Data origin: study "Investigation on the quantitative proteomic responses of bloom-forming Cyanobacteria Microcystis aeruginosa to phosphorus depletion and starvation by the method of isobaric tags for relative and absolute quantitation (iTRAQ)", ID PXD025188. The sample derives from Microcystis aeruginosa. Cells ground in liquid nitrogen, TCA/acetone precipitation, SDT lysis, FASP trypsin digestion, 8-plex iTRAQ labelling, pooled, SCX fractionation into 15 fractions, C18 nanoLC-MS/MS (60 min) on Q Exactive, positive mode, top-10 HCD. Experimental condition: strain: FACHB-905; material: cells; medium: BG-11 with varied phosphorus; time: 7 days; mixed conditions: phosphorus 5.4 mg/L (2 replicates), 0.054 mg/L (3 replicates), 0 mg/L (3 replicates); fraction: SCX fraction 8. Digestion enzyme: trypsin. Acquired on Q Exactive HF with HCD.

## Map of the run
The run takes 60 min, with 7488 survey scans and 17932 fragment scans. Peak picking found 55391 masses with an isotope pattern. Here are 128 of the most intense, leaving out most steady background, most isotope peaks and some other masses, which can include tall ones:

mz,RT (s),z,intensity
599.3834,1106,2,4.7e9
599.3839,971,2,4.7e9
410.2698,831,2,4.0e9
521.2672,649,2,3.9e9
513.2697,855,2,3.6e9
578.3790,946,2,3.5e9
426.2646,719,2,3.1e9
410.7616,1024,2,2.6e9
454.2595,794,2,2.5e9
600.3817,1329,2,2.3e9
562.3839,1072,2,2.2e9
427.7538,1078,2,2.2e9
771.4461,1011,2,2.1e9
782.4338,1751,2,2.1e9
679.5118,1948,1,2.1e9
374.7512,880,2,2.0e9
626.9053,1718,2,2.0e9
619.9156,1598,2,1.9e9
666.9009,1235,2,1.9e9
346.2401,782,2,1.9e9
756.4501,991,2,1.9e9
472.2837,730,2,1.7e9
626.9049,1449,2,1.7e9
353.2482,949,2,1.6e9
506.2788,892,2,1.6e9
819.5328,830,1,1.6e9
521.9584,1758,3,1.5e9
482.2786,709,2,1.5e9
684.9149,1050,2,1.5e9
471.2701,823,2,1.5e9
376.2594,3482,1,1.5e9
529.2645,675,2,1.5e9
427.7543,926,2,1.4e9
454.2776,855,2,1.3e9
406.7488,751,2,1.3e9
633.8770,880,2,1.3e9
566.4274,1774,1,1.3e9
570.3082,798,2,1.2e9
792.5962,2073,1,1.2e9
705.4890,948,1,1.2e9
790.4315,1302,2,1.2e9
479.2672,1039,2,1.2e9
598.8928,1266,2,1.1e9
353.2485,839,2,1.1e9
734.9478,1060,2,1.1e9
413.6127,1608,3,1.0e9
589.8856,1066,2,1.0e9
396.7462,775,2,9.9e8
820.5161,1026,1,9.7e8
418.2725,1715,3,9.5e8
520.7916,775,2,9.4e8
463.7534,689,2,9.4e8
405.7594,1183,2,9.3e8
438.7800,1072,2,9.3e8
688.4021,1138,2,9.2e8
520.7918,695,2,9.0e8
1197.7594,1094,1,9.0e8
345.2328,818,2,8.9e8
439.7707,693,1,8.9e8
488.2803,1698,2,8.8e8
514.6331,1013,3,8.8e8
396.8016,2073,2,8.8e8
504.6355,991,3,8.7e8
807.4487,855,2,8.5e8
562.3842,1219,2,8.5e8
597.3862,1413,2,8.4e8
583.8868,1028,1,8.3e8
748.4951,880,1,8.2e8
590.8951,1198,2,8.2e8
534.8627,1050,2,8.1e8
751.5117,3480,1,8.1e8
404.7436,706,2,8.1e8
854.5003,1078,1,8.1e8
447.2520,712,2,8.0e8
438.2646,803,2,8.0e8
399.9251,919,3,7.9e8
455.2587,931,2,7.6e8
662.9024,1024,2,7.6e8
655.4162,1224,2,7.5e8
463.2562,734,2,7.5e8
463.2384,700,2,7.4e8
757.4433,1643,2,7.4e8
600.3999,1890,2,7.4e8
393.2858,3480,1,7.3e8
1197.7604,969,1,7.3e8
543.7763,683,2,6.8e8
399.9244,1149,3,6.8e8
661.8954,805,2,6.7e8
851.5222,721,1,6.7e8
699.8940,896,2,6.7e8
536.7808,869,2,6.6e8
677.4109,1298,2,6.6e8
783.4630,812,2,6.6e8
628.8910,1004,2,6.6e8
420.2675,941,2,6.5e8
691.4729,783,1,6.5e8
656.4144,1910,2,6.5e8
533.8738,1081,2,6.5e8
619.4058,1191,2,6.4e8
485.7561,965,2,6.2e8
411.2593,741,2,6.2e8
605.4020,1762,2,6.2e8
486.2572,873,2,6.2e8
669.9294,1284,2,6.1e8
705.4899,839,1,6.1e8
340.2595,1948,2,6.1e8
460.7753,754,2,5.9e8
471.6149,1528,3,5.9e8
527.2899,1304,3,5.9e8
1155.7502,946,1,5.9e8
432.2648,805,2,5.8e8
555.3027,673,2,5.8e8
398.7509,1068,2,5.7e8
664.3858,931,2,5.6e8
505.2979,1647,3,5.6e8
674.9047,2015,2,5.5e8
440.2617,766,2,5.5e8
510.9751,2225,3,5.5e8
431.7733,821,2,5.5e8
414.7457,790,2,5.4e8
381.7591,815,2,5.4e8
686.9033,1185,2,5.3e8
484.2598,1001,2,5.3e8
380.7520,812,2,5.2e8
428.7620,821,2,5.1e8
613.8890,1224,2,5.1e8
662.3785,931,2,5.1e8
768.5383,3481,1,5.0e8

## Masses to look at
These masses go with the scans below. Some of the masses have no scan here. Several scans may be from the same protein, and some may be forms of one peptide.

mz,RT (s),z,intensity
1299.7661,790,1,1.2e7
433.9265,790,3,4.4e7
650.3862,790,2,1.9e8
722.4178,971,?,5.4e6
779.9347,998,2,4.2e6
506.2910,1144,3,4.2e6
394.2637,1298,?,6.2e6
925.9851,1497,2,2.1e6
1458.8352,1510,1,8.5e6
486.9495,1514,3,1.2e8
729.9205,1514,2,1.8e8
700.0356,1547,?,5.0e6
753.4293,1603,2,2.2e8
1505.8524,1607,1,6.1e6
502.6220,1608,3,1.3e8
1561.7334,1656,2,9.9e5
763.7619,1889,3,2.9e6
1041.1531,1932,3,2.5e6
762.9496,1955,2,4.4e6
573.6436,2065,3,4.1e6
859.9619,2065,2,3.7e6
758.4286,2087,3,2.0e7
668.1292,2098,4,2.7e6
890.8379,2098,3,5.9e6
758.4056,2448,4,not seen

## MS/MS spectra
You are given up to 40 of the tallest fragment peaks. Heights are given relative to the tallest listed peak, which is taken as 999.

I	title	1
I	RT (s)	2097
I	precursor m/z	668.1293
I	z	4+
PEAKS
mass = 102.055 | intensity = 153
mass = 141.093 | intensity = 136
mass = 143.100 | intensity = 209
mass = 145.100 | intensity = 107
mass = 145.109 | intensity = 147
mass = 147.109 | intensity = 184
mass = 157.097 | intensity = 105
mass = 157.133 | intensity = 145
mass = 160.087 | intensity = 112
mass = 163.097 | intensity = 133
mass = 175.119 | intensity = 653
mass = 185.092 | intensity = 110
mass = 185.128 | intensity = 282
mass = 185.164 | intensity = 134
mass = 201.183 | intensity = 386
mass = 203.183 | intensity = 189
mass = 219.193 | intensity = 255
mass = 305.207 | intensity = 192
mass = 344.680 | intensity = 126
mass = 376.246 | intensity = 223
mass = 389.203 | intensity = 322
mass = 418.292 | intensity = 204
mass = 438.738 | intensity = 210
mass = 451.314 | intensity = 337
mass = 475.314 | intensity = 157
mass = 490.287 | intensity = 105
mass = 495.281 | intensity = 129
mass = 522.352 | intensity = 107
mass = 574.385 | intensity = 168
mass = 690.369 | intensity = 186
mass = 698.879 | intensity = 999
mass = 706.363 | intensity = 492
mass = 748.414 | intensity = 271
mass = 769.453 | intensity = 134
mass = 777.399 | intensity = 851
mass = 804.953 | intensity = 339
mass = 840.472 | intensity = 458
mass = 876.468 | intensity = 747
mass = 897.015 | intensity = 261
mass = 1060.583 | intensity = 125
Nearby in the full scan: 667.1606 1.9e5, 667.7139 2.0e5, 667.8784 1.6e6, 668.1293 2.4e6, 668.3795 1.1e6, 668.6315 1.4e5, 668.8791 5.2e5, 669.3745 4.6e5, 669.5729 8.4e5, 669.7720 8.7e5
Peak labels: 175.119 [y1+]; 769.453 [y7+]; 698.879 [y13++]; 748.414 [y14++]; 804.953 [y15++]; 840.472 [y16++]; 897.015 [y17++]; 376.246 [b1+]; 490.287 [b3+]; 706.363 [b5+]; 777.399 [b6+]; 876.468 [b7+]; 1060.583 [b9+]; 690.369 [y13-NH3++]; 157.097 [PS-CO internal]; 157.133 [IA-CO internal]; 185.092 [PS internal]; 185.128 [IA internal]; 102.055 [Imm-E]
Assignment: [iTRAQ8plex]-AGGSEAVIAIVPSASREPVLIGDR picked at isotope +1
ID confidence: 90%
Protein: Cyanophycinase (cphB, B0JJC5)

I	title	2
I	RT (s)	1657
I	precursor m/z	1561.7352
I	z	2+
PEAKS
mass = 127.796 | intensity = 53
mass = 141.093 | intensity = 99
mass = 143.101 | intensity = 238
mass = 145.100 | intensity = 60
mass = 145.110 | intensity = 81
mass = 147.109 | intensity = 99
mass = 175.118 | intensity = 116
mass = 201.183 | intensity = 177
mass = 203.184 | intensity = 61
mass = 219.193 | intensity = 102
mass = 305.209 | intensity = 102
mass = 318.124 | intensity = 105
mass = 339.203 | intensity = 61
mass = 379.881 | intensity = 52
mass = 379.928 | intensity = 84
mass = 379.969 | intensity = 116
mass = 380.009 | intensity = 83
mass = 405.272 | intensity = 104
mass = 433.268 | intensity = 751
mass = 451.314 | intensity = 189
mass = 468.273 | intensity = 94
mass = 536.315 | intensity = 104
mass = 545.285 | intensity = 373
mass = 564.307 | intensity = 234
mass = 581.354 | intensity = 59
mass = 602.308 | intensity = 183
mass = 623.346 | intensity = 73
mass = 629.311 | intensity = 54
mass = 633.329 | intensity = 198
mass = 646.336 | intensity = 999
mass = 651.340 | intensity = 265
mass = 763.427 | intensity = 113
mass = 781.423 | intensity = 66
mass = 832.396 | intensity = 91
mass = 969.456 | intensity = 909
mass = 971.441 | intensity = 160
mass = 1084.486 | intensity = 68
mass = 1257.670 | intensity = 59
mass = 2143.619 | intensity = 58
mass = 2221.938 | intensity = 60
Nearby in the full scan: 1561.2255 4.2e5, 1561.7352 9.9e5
Peak labels: 175.118 [y1+]; 545.285 [y4+]; 646.336 [y5+]; 832.396 [y7+]; 969.456 [y8+]; 1084.486 [y9+]; 433.268 [b1+]; 564.307 [b2+]; 651.340 [b3+]; 318.124 [y2-NH3+]; 629.311 [y5-NH3+]; 633.329 [b3-H2O+]; 405.272 [a1+]; 536.315 [a2+]; 623.346 [a3+]; 339.203 [PLQ internal]
Assignment: [iTRAQ8plex]-QMSPLQQSQVM[Oxidation]C[Carbamidomethyl]DLAN[Deamidated]HADTPIC[Carbamidomethyl]R picked at isotope +1
ID confidence: 75%
Alternatives: [iTRAQ8plex]-QMSPLQQSQVM[Oxidation]C[Carbamidomethyl]DLANHADTPIC[Carbamidomethyl]R picked at isotope +2 15%
Either deamidation, or the instrument picked a heavier isotope.
Protein: Water-soluble carotenoid protein (MAE_18910, B0JWN3)

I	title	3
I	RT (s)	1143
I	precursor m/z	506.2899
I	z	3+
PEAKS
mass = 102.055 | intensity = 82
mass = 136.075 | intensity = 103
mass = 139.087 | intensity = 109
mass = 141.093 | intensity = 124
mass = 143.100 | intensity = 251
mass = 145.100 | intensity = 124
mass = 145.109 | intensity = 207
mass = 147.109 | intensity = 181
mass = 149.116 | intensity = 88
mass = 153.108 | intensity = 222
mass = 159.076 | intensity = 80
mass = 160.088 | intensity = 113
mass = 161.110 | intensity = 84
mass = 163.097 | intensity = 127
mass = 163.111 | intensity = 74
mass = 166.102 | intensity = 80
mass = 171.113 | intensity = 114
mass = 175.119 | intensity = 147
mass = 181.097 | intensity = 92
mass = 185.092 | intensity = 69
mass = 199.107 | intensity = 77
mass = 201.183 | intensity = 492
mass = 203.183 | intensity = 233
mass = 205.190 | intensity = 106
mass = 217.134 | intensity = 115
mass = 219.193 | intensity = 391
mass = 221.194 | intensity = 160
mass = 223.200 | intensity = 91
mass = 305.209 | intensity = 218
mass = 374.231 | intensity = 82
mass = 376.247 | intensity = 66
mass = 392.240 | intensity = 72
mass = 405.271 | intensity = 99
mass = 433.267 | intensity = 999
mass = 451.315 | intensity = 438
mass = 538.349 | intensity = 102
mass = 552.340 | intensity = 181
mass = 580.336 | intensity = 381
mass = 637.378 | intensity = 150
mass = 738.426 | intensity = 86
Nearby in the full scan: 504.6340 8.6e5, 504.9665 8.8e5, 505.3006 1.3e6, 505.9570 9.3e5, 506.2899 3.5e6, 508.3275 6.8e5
Peak labels: 451.315 [y1+]; 637.378 [y3+]; 738.426 [y4+]; 433.267 [b1+]; 580.336 [b2+]; 405.271 [a1+]; 552.340 [a2+]; 102.055 [Imm-E]; 305.209 [intact tag]
Assignment: [iTRAQ8plex]-QFPTTGEK[iTRAQ8plex] picked at isotope +1
ID confidence: 99%
Protein: Phosphoribosylformylglycinamidine synthase subunit PurL (purL, B0JV28)

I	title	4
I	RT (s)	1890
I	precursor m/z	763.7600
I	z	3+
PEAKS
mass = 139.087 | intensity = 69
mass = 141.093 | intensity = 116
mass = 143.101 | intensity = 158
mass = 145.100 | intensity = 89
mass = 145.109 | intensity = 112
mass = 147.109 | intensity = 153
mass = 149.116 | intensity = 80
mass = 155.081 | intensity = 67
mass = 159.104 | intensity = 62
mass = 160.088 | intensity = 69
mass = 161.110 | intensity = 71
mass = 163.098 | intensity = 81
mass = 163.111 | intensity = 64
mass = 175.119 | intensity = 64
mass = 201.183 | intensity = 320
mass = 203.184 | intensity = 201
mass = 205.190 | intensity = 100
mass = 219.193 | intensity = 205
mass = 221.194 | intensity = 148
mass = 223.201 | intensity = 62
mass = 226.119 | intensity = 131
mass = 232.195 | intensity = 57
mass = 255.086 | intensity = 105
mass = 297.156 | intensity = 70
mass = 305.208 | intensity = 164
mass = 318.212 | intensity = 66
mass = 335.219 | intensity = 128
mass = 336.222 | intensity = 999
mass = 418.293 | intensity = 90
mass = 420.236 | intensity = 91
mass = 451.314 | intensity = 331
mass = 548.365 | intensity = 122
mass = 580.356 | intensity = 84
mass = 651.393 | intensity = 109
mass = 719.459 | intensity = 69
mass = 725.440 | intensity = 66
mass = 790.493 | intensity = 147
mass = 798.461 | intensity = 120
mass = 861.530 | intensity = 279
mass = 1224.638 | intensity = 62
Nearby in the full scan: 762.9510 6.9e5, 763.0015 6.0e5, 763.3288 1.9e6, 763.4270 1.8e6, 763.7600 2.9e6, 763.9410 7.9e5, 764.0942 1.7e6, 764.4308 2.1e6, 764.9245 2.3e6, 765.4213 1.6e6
Peak labels: 451.314 [y1+]; 580.356 [y2+]; 651.393 [y3+]; 798.461 [y4+]; 719.459 [b4+]; 790.493 [b5+]; 861.530 [b6+]; 226.119 [APG internal]; 297.156 [AAPG internal]; 305.208 [intact tag]
Assignment: [iTRAQ8plex]-TITVAAPGAASM[Oxidation]VFAEK[iTRAQ8plex] picked at isotope +1
ID confidence: 85%
Protein: Water-soluble carotenoid protein (MAE_18910, B0JWN3)

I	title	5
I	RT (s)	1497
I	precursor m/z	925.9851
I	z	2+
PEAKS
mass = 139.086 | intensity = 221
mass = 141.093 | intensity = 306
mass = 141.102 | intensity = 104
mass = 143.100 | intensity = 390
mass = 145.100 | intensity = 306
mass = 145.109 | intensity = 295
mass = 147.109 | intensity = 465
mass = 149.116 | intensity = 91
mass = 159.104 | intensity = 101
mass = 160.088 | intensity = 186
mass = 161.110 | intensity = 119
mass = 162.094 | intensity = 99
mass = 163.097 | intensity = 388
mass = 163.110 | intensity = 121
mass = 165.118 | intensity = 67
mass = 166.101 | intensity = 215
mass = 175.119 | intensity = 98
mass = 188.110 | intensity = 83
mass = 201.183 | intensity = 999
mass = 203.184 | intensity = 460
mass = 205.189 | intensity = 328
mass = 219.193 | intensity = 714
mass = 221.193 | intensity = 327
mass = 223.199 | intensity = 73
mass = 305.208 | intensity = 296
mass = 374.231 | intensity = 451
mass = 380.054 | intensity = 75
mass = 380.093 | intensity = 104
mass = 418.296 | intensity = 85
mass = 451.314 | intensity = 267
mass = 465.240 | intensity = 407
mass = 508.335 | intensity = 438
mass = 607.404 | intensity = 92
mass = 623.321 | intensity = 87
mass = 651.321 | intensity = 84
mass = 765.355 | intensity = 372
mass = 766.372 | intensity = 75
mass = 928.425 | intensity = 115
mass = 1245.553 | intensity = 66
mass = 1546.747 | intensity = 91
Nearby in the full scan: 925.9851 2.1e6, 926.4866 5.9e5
Peak labels: 451.314 [y1+]; 508.335 [y2+]; 607.404 [y3+]; 465.240 [b1+]; 651.321 [b2+]; 765.355 [b3+]; 928.425 [b4+]; 623.321 [a2+]; 305.208 [intact tag]
Assignment: [iTRAQ8plex]-C[Carbamidomethyl]WNYSTQVGK[iTRAQ8plex]
ID confidence: 90%
Protein: Isoleucine--tRNA ligase (ileS, B0JSP4)

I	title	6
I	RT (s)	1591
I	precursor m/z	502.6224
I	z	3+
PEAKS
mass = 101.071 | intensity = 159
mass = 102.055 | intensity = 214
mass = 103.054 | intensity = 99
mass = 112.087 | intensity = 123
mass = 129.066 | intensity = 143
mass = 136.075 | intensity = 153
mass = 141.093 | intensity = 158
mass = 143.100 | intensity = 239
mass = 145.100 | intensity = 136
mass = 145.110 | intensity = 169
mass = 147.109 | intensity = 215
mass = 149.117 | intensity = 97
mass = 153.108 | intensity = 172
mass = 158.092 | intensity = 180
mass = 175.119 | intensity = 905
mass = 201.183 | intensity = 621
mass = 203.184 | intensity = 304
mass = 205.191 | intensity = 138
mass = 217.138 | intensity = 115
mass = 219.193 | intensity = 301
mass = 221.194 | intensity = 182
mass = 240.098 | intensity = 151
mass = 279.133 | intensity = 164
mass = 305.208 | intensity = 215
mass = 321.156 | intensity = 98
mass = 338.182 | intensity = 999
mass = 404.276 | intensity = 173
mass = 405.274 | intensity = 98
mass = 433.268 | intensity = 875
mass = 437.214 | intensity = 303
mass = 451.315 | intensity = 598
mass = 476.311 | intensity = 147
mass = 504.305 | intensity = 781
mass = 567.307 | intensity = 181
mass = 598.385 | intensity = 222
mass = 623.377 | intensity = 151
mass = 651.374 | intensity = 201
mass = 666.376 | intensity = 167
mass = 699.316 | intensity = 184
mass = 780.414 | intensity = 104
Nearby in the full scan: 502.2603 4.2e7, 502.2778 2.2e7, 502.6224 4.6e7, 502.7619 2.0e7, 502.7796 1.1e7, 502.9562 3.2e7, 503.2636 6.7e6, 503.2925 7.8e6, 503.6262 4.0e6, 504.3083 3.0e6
Peak labels: 451.315 [y1+]; 598.385 [y2+]; 433.268 [b1+]; 504.305 [b2+]; 651.374 [b3+]; 780.414 [b4+]; 405.274 [a1+]; 476.311 [a2+]; 623.377 [a3+]; 101.071 [Imm-Q]; 102.055 [Imm-E]; 305.208 [intact tag]
Assignment: [iTRAQ8plex]-QAFEQFK[iTRAQ8plex]
ID confidence: 90%
Protein: Chitinase (MAE_26300, B0JIF4)

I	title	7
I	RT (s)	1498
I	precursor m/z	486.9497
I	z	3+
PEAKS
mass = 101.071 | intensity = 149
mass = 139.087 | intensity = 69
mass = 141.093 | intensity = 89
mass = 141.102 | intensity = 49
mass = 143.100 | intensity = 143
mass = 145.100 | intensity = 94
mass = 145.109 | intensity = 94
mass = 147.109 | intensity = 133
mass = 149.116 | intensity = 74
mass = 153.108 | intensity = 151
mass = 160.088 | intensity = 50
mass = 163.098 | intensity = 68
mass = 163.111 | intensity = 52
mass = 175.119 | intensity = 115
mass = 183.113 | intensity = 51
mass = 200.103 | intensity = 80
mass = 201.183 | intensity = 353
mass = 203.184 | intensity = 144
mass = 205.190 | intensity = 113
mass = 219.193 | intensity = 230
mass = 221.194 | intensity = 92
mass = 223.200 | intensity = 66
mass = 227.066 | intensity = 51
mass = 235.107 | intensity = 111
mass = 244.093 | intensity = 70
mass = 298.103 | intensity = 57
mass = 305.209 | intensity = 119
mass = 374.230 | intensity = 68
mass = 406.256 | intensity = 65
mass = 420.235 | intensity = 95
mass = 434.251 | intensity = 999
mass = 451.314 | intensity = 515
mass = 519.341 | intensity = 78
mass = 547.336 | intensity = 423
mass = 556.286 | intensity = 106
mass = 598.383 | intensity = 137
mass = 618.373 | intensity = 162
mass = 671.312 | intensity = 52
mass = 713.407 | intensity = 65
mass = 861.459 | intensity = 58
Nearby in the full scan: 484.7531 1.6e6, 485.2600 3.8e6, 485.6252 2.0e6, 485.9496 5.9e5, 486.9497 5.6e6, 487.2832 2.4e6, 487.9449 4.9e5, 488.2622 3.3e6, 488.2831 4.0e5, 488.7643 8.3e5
Peak labels: 451.314 [y1+]; 598.383 [y2+]; 713.407 [y3+]; 434.251 [b1+]; 547.336 [b2+]; 618.373 [b3+]; 861.459 [b5+]; 406.256 [a1+]; 519.341 [a2+]; 200.103 [AQ internal]; 244.093 [QD internal]; 101.071 [Imm-Q]; 305.209 [intact tag]
Assignment: [iTRAQ8plex]-ELAQDFK[iTRAQ8plex]
ID confidence: 99%
Protein: Transposase (MAE_50670, B0JX02)

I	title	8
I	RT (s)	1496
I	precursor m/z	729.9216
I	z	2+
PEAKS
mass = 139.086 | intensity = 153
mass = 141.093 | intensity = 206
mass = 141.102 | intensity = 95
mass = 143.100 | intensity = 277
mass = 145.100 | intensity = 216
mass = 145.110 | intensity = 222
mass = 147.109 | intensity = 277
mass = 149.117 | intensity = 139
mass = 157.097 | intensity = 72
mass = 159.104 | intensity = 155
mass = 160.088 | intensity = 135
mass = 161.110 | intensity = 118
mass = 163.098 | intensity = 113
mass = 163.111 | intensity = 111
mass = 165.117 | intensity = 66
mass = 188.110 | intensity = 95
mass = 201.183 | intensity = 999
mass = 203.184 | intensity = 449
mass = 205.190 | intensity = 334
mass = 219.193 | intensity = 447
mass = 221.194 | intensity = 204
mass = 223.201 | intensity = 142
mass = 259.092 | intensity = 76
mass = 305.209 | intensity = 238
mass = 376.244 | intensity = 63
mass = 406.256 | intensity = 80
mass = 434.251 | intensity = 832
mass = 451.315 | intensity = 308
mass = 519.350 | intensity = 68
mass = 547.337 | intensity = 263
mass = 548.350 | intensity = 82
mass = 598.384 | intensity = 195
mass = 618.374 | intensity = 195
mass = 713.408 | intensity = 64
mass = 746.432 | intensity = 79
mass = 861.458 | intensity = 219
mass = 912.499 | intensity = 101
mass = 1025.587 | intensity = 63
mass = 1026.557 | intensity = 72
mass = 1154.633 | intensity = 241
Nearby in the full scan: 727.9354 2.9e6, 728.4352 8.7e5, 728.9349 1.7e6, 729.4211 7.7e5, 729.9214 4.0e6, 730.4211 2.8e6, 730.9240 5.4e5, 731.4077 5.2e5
The same neutral mass as scan 7, in a different charge state and at about the same time. Recurring here: that scan's b1+, b2+, b3+, b5+, y1+, y2+ and y3+.
Peak labels: 451.315 [y1+]; 598.384 [y2+]; 713.408 [y3+]; 912.499 [y5+]; 1025.587 [y6+]; 434.251 [b1+]; 547.337 [b2+]; 618.374 [b3+]; 746.432 [b4+]; 861.458 [b5+]; 406.256 [a1+]; 305.209 [intact tag]
Assignment: [iTRAQ8plex]-ELAQDFK[iTRAQ8plex]
ID confidence: 99%
Protein: Transposase (MAE_50670, B0JX02)

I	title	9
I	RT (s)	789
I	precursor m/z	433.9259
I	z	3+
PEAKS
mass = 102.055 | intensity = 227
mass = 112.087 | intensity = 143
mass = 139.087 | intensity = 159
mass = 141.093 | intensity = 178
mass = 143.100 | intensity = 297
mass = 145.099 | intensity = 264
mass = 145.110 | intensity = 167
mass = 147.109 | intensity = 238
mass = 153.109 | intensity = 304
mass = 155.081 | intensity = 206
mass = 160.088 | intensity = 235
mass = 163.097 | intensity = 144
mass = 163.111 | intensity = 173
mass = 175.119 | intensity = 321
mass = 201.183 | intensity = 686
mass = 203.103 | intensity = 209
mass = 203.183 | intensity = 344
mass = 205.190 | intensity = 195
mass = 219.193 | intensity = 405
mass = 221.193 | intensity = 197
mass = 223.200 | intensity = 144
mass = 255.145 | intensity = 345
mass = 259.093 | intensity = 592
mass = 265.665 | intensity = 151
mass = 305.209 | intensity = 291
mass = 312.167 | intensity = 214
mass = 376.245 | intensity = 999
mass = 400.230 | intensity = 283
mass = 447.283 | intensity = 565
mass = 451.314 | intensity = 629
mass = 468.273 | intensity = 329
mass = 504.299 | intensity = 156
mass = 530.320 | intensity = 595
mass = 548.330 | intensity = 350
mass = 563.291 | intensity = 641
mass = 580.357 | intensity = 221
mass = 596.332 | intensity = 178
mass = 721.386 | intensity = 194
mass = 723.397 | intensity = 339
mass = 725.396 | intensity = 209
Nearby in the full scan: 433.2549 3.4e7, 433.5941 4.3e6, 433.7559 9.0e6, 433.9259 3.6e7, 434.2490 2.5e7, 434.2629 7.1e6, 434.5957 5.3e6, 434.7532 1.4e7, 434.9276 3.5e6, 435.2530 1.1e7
Peak labels: 451.314 [y1+]; 580.357 [y2+]; 376.245 [b1+]; 447.283 [b2+]; 548.330 [b3+]; 530.320 [b3-H2O+]; 102.055 [Imm-E]; 305.209 [intact tag]
Assignment: [iTRAQ8plex]-AATATEK[iTRAQ8plex]
ID confidence: 98%
Protein: acetyl-CoA C-acetyltransferase (phaA, B0JWU1)

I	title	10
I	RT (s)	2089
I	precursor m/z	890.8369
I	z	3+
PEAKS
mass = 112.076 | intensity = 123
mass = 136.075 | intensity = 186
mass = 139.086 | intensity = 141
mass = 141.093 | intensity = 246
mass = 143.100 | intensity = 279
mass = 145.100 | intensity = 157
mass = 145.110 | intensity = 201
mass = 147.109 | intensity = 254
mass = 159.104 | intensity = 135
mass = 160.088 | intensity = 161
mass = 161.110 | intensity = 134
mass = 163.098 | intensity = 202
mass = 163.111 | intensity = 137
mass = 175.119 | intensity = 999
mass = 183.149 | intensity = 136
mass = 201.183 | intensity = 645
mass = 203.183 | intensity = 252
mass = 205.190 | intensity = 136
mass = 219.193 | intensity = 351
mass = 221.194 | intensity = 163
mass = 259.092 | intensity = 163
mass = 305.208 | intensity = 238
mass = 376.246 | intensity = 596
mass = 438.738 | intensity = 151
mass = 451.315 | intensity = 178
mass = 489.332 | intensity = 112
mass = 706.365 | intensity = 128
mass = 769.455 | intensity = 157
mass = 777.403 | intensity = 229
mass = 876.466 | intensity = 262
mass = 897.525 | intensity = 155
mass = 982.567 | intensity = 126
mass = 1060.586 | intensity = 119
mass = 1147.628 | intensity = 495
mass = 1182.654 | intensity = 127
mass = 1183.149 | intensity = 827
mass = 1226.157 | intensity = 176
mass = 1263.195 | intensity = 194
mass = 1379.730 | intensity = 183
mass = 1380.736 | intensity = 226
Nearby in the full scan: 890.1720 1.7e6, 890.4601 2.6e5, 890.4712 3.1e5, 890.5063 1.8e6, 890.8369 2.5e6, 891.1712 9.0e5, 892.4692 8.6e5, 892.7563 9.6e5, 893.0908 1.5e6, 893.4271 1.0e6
Peak labels: 175.119 [y1+]; 769.455 [y7+]; 376.246 [b1+]; 706.365 [b5+]; 777.403 [b6+]; 876.466 [b7+]; 1060.586 [b9+]; 1379.730 [y13-NH3+]; 1380.736 [y13-NH3+ isotope]
Assignment: [iTRAQ8plex]-AGGSEAVIAIVPSASREPVLIGDR picked at isotope +2
ID confidence: 90%
Protein: Cyanophycinase (cphB, B0JJC5)

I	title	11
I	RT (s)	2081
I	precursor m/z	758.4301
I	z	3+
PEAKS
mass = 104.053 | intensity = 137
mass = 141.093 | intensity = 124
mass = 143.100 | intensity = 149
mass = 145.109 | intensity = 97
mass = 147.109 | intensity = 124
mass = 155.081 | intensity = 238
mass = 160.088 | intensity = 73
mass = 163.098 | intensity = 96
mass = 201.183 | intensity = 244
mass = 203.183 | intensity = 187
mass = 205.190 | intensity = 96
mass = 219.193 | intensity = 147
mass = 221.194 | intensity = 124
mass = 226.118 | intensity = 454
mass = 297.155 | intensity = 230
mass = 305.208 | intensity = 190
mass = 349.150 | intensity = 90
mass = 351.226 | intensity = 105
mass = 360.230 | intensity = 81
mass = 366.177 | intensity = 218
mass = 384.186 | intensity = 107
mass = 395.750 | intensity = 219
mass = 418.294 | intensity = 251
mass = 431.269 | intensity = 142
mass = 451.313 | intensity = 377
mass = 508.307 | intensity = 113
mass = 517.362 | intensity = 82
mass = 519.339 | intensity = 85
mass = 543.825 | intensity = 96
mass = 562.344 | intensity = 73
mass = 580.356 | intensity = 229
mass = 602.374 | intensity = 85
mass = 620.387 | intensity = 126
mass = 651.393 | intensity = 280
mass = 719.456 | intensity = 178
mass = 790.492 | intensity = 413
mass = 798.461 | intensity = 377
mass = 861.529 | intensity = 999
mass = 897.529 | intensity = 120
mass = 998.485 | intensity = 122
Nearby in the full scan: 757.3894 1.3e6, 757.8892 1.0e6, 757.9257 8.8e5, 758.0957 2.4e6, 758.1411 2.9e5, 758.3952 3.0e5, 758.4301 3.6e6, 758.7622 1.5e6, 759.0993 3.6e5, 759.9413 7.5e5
Peak labels: 451.313 [y1+]; 580.356 [y2+]; 651.393 [y3+]; 798.461 [y4+]; 897.529 [y5+]; 519.339 [b2+]; 620.387 [b3+]; 719.456 [b4+]; 790.492 [b5+]; 861.529 [b6+]; 562.344 [y2-H2O+]; 602.374 [b3-H2O+]; 155.081 [PG internal]; 226.118 [APG internal]; 297.155 [AAPG internal]; 384.186 [PGAAS internal]; 104.053 [Imm-M]; 305.208 [intact tag]
Assignment: [iTRAQ8plex]-TITVAAPGAASMVFAEK[iTRAQ8plex] picked at isotope +1
ID confidence: 98%
Protein: Water-soluble carotenoid protein (MAE_18910, B0JWN3)

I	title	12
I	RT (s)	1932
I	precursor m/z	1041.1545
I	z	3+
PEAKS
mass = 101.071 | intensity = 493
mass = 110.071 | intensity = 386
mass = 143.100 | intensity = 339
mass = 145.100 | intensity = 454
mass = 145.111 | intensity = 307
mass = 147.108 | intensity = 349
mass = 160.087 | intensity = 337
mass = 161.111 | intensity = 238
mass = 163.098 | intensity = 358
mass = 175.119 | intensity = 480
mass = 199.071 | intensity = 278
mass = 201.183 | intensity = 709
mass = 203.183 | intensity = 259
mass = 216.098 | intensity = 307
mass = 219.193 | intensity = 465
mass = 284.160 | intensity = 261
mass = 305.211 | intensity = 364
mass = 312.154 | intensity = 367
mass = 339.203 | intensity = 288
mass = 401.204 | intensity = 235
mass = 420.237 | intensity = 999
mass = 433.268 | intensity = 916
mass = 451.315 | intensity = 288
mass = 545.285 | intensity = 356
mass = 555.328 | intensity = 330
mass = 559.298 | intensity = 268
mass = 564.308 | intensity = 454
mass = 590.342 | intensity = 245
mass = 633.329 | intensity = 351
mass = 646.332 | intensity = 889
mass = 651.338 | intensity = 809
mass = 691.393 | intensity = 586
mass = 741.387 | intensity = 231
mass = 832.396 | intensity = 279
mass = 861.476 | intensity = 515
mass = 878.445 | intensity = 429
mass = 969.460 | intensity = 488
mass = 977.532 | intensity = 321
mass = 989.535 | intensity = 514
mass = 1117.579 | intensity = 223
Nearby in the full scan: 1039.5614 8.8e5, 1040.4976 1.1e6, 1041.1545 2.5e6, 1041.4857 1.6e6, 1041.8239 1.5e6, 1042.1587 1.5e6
Peak labels: 175.119 [y1+]; 545.285 [y4+]; 646.332 [y5+]; 832.396 [y7+]; 969.460 [y8+]; 433.268 [b1+]; 564.308 [b2+]; 651.338 [b3+]; 861.476 [b5+]; 989.535 [b6+]; 1117.579 [b7+]; 633.329 [b3-H2O+]; 339.203 [PLQ internal]; 101.071 [Imm-Q]; 110.071 [Imm-H]; 305.211 [intact tag]
Assignment: [iTRAQ8plex]-QMSPLQQSQVM[Oxidation]C[Carbamidomethyl]DLANHADTPIC[Carbamidomethyl]R picked at isotope +1
ID confidence: 55%
Alternatives: [iTRAQ8plex]-QMSPLQQSQVM[Oxidation]C[Carbamidomethyl]DLAN[Deamidated]HADTPIC[Carbamidomethyl]R 25%; [iTRAQ8plex]-QMSPLQQSQ[Deamidated]VM[Oxidation]C[Carbamidomethyl]DLANHADTPIC[Carbamidomethyl]R 5%
Protein: Water-soluble carotenoid protein (MAE_18910, B0JWN3)

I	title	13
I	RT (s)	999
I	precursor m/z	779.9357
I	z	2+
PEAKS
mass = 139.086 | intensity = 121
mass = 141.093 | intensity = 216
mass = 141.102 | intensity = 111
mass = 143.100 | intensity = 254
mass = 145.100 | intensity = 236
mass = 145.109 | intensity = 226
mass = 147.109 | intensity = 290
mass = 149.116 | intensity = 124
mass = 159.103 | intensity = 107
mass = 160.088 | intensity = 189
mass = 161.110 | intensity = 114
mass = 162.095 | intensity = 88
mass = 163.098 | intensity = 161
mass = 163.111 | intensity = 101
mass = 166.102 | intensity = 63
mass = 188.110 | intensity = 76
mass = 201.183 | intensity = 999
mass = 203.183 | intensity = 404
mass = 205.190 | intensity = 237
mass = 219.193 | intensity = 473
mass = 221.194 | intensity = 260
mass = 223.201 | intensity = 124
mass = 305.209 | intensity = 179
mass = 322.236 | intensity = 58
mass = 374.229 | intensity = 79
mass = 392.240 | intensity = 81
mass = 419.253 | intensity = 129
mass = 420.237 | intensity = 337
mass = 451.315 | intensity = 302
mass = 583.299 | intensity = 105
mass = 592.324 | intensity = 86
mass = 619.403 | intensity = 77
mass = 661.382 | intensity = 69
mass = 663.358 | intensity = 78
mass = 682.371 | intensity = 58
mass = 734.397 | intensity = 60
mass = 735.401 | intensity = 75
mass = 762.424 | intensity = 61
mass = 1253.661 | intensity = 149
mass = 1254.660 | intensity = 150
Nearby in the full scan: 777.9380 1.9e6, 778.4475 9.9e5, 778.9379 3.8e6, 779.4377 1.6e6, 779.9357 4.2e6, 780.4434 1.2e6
Peak labels: 451.315 [y1+]; 619.403 [y3+]; 420.237 [b1+]; 583.299 [b2+]; 682.371 [b3+]; 392.240 [a1+]; 305.209 [intact tag]
Assignment: [iTRAQ8plex]-DYVGNSPAK[iTRAQ8plex]
ID confidence: 35%
Protein: Photosystem II CP47 reaction center protein (psbB, B0JLU7), if the peptide is right

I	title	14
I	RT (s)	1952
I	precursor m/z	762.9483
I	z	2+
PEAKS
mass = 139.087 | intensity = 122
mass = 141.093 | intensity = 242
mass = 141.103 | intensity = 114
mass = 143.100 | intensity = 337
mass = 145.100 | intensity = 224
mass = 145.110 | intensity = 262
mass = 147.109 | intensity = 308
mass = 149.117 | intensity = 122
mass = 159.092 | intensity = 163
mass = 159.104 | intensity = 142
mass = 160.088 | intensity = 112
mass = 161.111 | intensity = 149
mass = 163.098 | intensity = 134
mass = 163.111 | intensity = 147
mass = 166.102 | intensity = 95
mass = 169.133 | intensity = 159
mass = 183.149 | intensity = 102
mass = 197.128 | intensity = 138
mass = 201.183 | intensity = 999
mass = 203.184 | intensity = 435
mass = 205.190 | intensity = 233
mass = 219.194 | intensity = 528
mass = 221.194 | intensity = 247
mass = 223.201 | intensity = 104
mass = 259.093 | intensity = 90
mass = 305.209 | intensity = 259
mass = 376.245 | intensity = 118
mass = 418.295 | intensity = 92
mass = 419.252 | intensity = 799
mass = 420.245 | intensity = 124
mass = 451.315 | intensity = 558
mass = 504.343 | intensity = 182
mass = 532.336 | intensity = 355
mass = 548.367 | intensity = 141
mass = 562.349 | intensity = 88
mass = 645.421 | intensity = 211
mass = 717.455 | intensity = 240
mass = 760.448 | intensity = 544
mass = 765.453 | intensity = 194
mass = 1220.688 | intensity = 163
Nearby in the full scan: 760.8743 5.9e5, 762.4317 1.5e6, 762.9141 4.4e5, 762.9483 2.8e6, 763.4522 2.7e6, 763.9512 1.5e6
Peak labels: 451.315 [y1+]; 765.453 [y3+]; 419.252 [b1+]; 532.336 [b2+]; 645.421 [b3+]; 760.448 [b4+]; 562.349 [y2-NH3+]; 504.343 [a2+]; 159.092 [Imm-W]; 305.209 [intact tag]
Assignment: [iTRAQ8plex]-NLLDWQK[iTRAQ8plex]
ID confidence: 70%
Protein: Bifunctional (P)ppGpp hydrolase and synthase (A0A1C9J6J9), if the peptide is right

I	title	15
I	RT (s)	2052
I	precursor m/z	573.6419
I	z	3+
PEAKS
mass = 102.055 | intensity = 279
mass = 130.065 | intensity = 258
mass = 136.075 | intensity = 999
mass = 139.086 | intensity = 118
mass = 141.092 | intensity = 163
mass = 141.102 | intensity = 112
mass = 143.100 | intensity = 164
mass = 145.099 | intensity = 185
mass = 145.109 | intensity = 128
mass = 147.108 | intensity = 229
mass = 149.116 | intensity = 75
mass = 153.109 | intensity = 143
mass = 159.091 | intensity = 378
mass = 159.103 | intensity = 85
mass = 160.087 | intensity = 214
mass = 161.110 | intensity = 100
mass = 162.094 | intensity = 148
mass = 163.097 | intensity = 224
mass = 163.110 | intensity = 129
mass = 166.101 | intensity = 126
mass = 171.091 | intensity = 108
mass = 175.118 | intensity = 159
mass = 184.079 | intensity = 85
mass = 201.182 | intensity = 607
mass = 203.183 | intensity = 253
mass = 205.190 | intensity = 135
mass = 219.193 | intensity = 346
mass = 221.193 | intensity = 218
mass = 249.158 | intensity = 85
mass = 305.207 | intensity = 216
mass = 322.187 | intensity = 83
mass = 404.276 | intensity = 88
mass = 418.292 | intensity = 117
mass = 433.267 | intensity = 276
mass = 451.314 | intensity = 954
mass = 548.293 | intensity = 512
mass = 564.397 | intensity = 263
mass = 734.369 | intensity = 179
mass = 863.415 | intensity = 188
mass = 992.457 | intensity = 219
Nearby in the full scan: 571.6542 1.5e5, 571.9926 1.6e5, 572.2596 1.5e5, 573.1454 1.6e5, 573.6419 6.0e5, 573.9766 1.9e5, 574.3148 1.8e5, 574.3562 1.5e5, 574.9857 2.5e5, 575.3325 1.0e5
Peak labels: 451.314 [y1+]; 564.397 [y2+]; 433.267 [b1+]; 548.293 [b2+]; 734.369 [b3+]; 863.415 [b4+]; 992.457 [b5+]; 102.055 [Imm-E]; 136.075 [Imm-Y]; 159.091 [Imm-W]; 305.207 [intact tag]
Assignment: [iTRAQ8plex]-QDWEEYLK[iTRAQ8plex]
ID confidence: 98%
Protein: Phosphoribosylformylglycinamidine synthase subunit PurL (purL, B0JV28)

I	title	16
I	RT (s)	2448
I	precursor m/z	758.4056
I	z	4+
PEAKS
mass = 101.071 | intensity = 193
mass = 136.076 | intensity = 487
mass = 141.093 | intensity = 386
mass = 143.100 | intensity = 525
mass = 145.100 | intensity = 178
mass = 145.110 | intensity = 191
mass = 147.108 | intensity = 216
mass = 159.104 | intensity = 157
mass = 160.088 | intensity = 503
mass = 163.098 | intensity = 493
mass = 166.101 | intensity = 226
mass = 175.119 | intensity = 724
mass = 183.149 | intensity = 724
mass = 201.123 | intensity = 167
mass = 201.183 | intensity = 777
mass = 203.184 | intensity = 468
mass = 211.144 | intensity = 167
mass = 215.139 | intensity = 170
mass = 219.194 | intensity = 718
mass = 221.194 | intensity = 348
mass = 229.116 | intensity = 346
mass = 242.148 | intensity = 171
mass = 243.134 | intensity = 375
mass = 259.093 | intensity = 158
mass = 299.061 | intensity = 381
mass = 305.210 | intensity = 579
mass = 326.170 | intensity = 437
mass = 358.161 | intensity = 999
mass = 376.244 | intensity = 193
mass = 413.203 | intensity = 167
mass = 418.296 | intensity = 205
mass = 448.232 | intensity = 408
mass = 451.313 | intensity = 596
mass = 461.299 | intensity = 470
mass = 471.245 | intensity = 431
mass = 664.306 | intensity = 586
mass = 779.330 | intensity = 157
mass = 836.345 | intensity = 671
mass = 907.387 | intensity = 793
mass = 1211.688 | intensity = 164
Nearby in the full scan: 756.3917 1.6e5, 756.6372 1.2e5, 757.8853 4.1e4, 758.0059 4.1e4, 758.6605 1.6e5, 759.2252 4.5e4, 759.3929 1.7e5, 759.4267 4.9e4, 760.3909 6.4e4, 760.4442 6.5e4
Peak labels: 175.119 [y1+]; 448.232 [y3+]; 664.306 [y5+]; 779.330 [y6+]; 836.345 [y7+]; 907.387 [y8+]; 243.134 [b2+]; 358.161 [b3+]; 471.245 [b4+]; 215.139 [a2+]; 242.148 [LAG internal]; 326.170 [PID internal]; 413.203 [PIDS internal]; 101.071 [Imm-Q]; 305.210 [intact tag]
Assignment: LEDIIQQNLVK[iTRAQ8plex]PIDSLAGDSELC[Carbamidomethyl]R
ID confidence: 90%
Protein: Chitinase (MAE_26300, B0JIF4)

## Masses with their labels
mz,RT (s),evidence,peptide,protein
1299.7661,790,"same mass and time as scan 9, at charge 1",[iTRAQ8plex]-AATATEK[iTRAQ8plex],phaA
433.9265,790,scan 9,[iTRAQ8plex]-AATATEK[iTRAQ8plex],phaA
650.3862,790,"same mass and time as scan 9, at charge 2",[iTRAQ8plex]-AATATEK[iTRAQ8plex],phaA
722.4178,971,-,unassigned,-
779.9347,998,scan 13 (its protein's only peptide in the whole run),[iTRAQ8plex]-DYVGNSPAK[iTRAQ8plex] (only a guess),"psbB, if the peptide is right (rests on one peptide)"
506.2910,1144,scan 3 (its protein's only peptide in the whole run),[iTRAQ8plex]-QFPTTGEK[iTRAQ8plex] picked at isotope +1,purL (rests on one peptide)
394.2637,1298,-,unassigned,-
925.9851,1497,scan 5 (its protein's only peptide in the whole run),[iTRAQ8plex]-C[Carbamidomethyl]WNYSTQVGK[iTRAQ8plex],ileS (rests on one peptide)
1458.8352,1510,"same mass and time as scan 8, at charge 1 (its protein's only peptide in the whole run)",[iTRAQ8plex]-ELAQDFK[iTRAQ8plex],Transposase (B0JX02) (rests on one peptide)
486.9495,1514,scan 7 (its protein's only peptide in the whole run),[iTRAQ8plex]-ELAQDFK[iTRAQ8plex],Transposase (B0JX02) (rests on one peptide)
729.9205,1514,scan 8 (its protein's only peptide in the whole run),[iTRAQ8plex]-ELAQDFK[iTRAQ8plex],Transposase (B0JX02) (rests on one peptide)
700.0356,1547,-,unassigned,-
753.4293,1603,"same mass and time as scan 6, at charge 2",[iTRAQ8plex]-QAFEQFK[iTRAQ8plex],Chitinase (B0JIF4)
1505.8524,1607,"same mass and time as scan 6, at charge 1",[iTRAQ8plex]-QAFEQFK[iTRAQ8plex],Chitinase (B0JIF4)
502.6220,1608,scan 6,[iTRAQ8plex]-QAFEQFK[iTRAQ8plex],Chitinase (B0JIF4)
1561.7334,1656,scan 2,[iTRAQ8plex]-QMSPLQQSQVM[Oxidation]C[Carbamidomethyl]DLAN[Deamidated]HADTPIC[Carbamidomethyl]R picked at isotope +1 (uncertain),Water-soluble carotenoid protein (B0JWN3)
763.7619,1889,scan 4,[iTRAQ8plex]-TITVAAPGAASM[Oxidation]VFAEK[iTRAQ8plex] picked at isotope +1,Water-soluble carotenoid protein (B0JWN3)
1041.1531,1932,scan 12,[iTRAQ8plex]-QMSPLQQSQVM[Oxidation]C[Carbamidomethyl]DLANHADTPIC[Carbamidomethyl]R picked at isotope +1 (modification uncertain),Water-soluble carotenoid protein (B0JWN3)
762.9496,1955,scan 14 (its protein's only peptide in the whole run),[iTRAQ8plex]-NLLDWQK[iTRAQ8plex] (uncertain),"Bifunctional (P)ppGpp hydrolase and synthase (A0A1C9J6J9), if the peptide is right (rests on one peptide)"
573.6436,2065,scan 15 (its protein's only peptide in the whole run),[iTRAQ8plex]-QDWEEYLK[iTRAQ8plex],purL (rests on one peptide)
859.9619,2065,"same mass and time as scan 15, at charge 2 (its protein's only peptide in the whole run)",[iTRAQ8plex]-QDWEEYLK[iTRAQ8plex],purL (rests on one peptide)
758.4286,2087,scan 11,[iTRAQ8plex]-TITVAAPGAASMVFAEK[iTRAQ8plex] picked at isotope +1,Water-soluble carotenoid protein (B0JWN3)
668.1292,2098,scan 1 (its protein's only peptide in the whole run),[iTRAQ8plex]-AGGSEAVIAIVPSASREPVLIGDR picked at isotope +1,cphB (rests on one peptide)
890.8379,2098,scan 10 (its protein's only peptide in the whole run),[iTRAQ8plex]-AGGSEAVIAIVPSASREPVLIGDR picked at isotope +2,cphB (rests on one peptide)
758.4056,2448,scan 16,LEDIIQQNLVK[iTRAQ8plex]PIDSLAGDSELC[Carbamidomethyl]R,Chitinase (B0JIF4)

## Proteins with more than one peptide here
- Scans 2, 4, 11 and 12: 2 peptides of Water-soluble carotenoid protein (MAE_18910, B0JWN3). These scans cover residues 50-66 and 73-96 of its 320 residues.
- Scans 3 and 15: 2 peptides of Phosphoribosylformylglycinamidine synthase subunit PurL (purL, B0JV28). These scans cover residues 58-65 and 699-706 of its 756 residues.
- Scans 6 and 16: 2 peptides of Chitinase (MAE_26300, B0JIF4). These scans cover residues 3-26 and 53-59 of its 261 residues.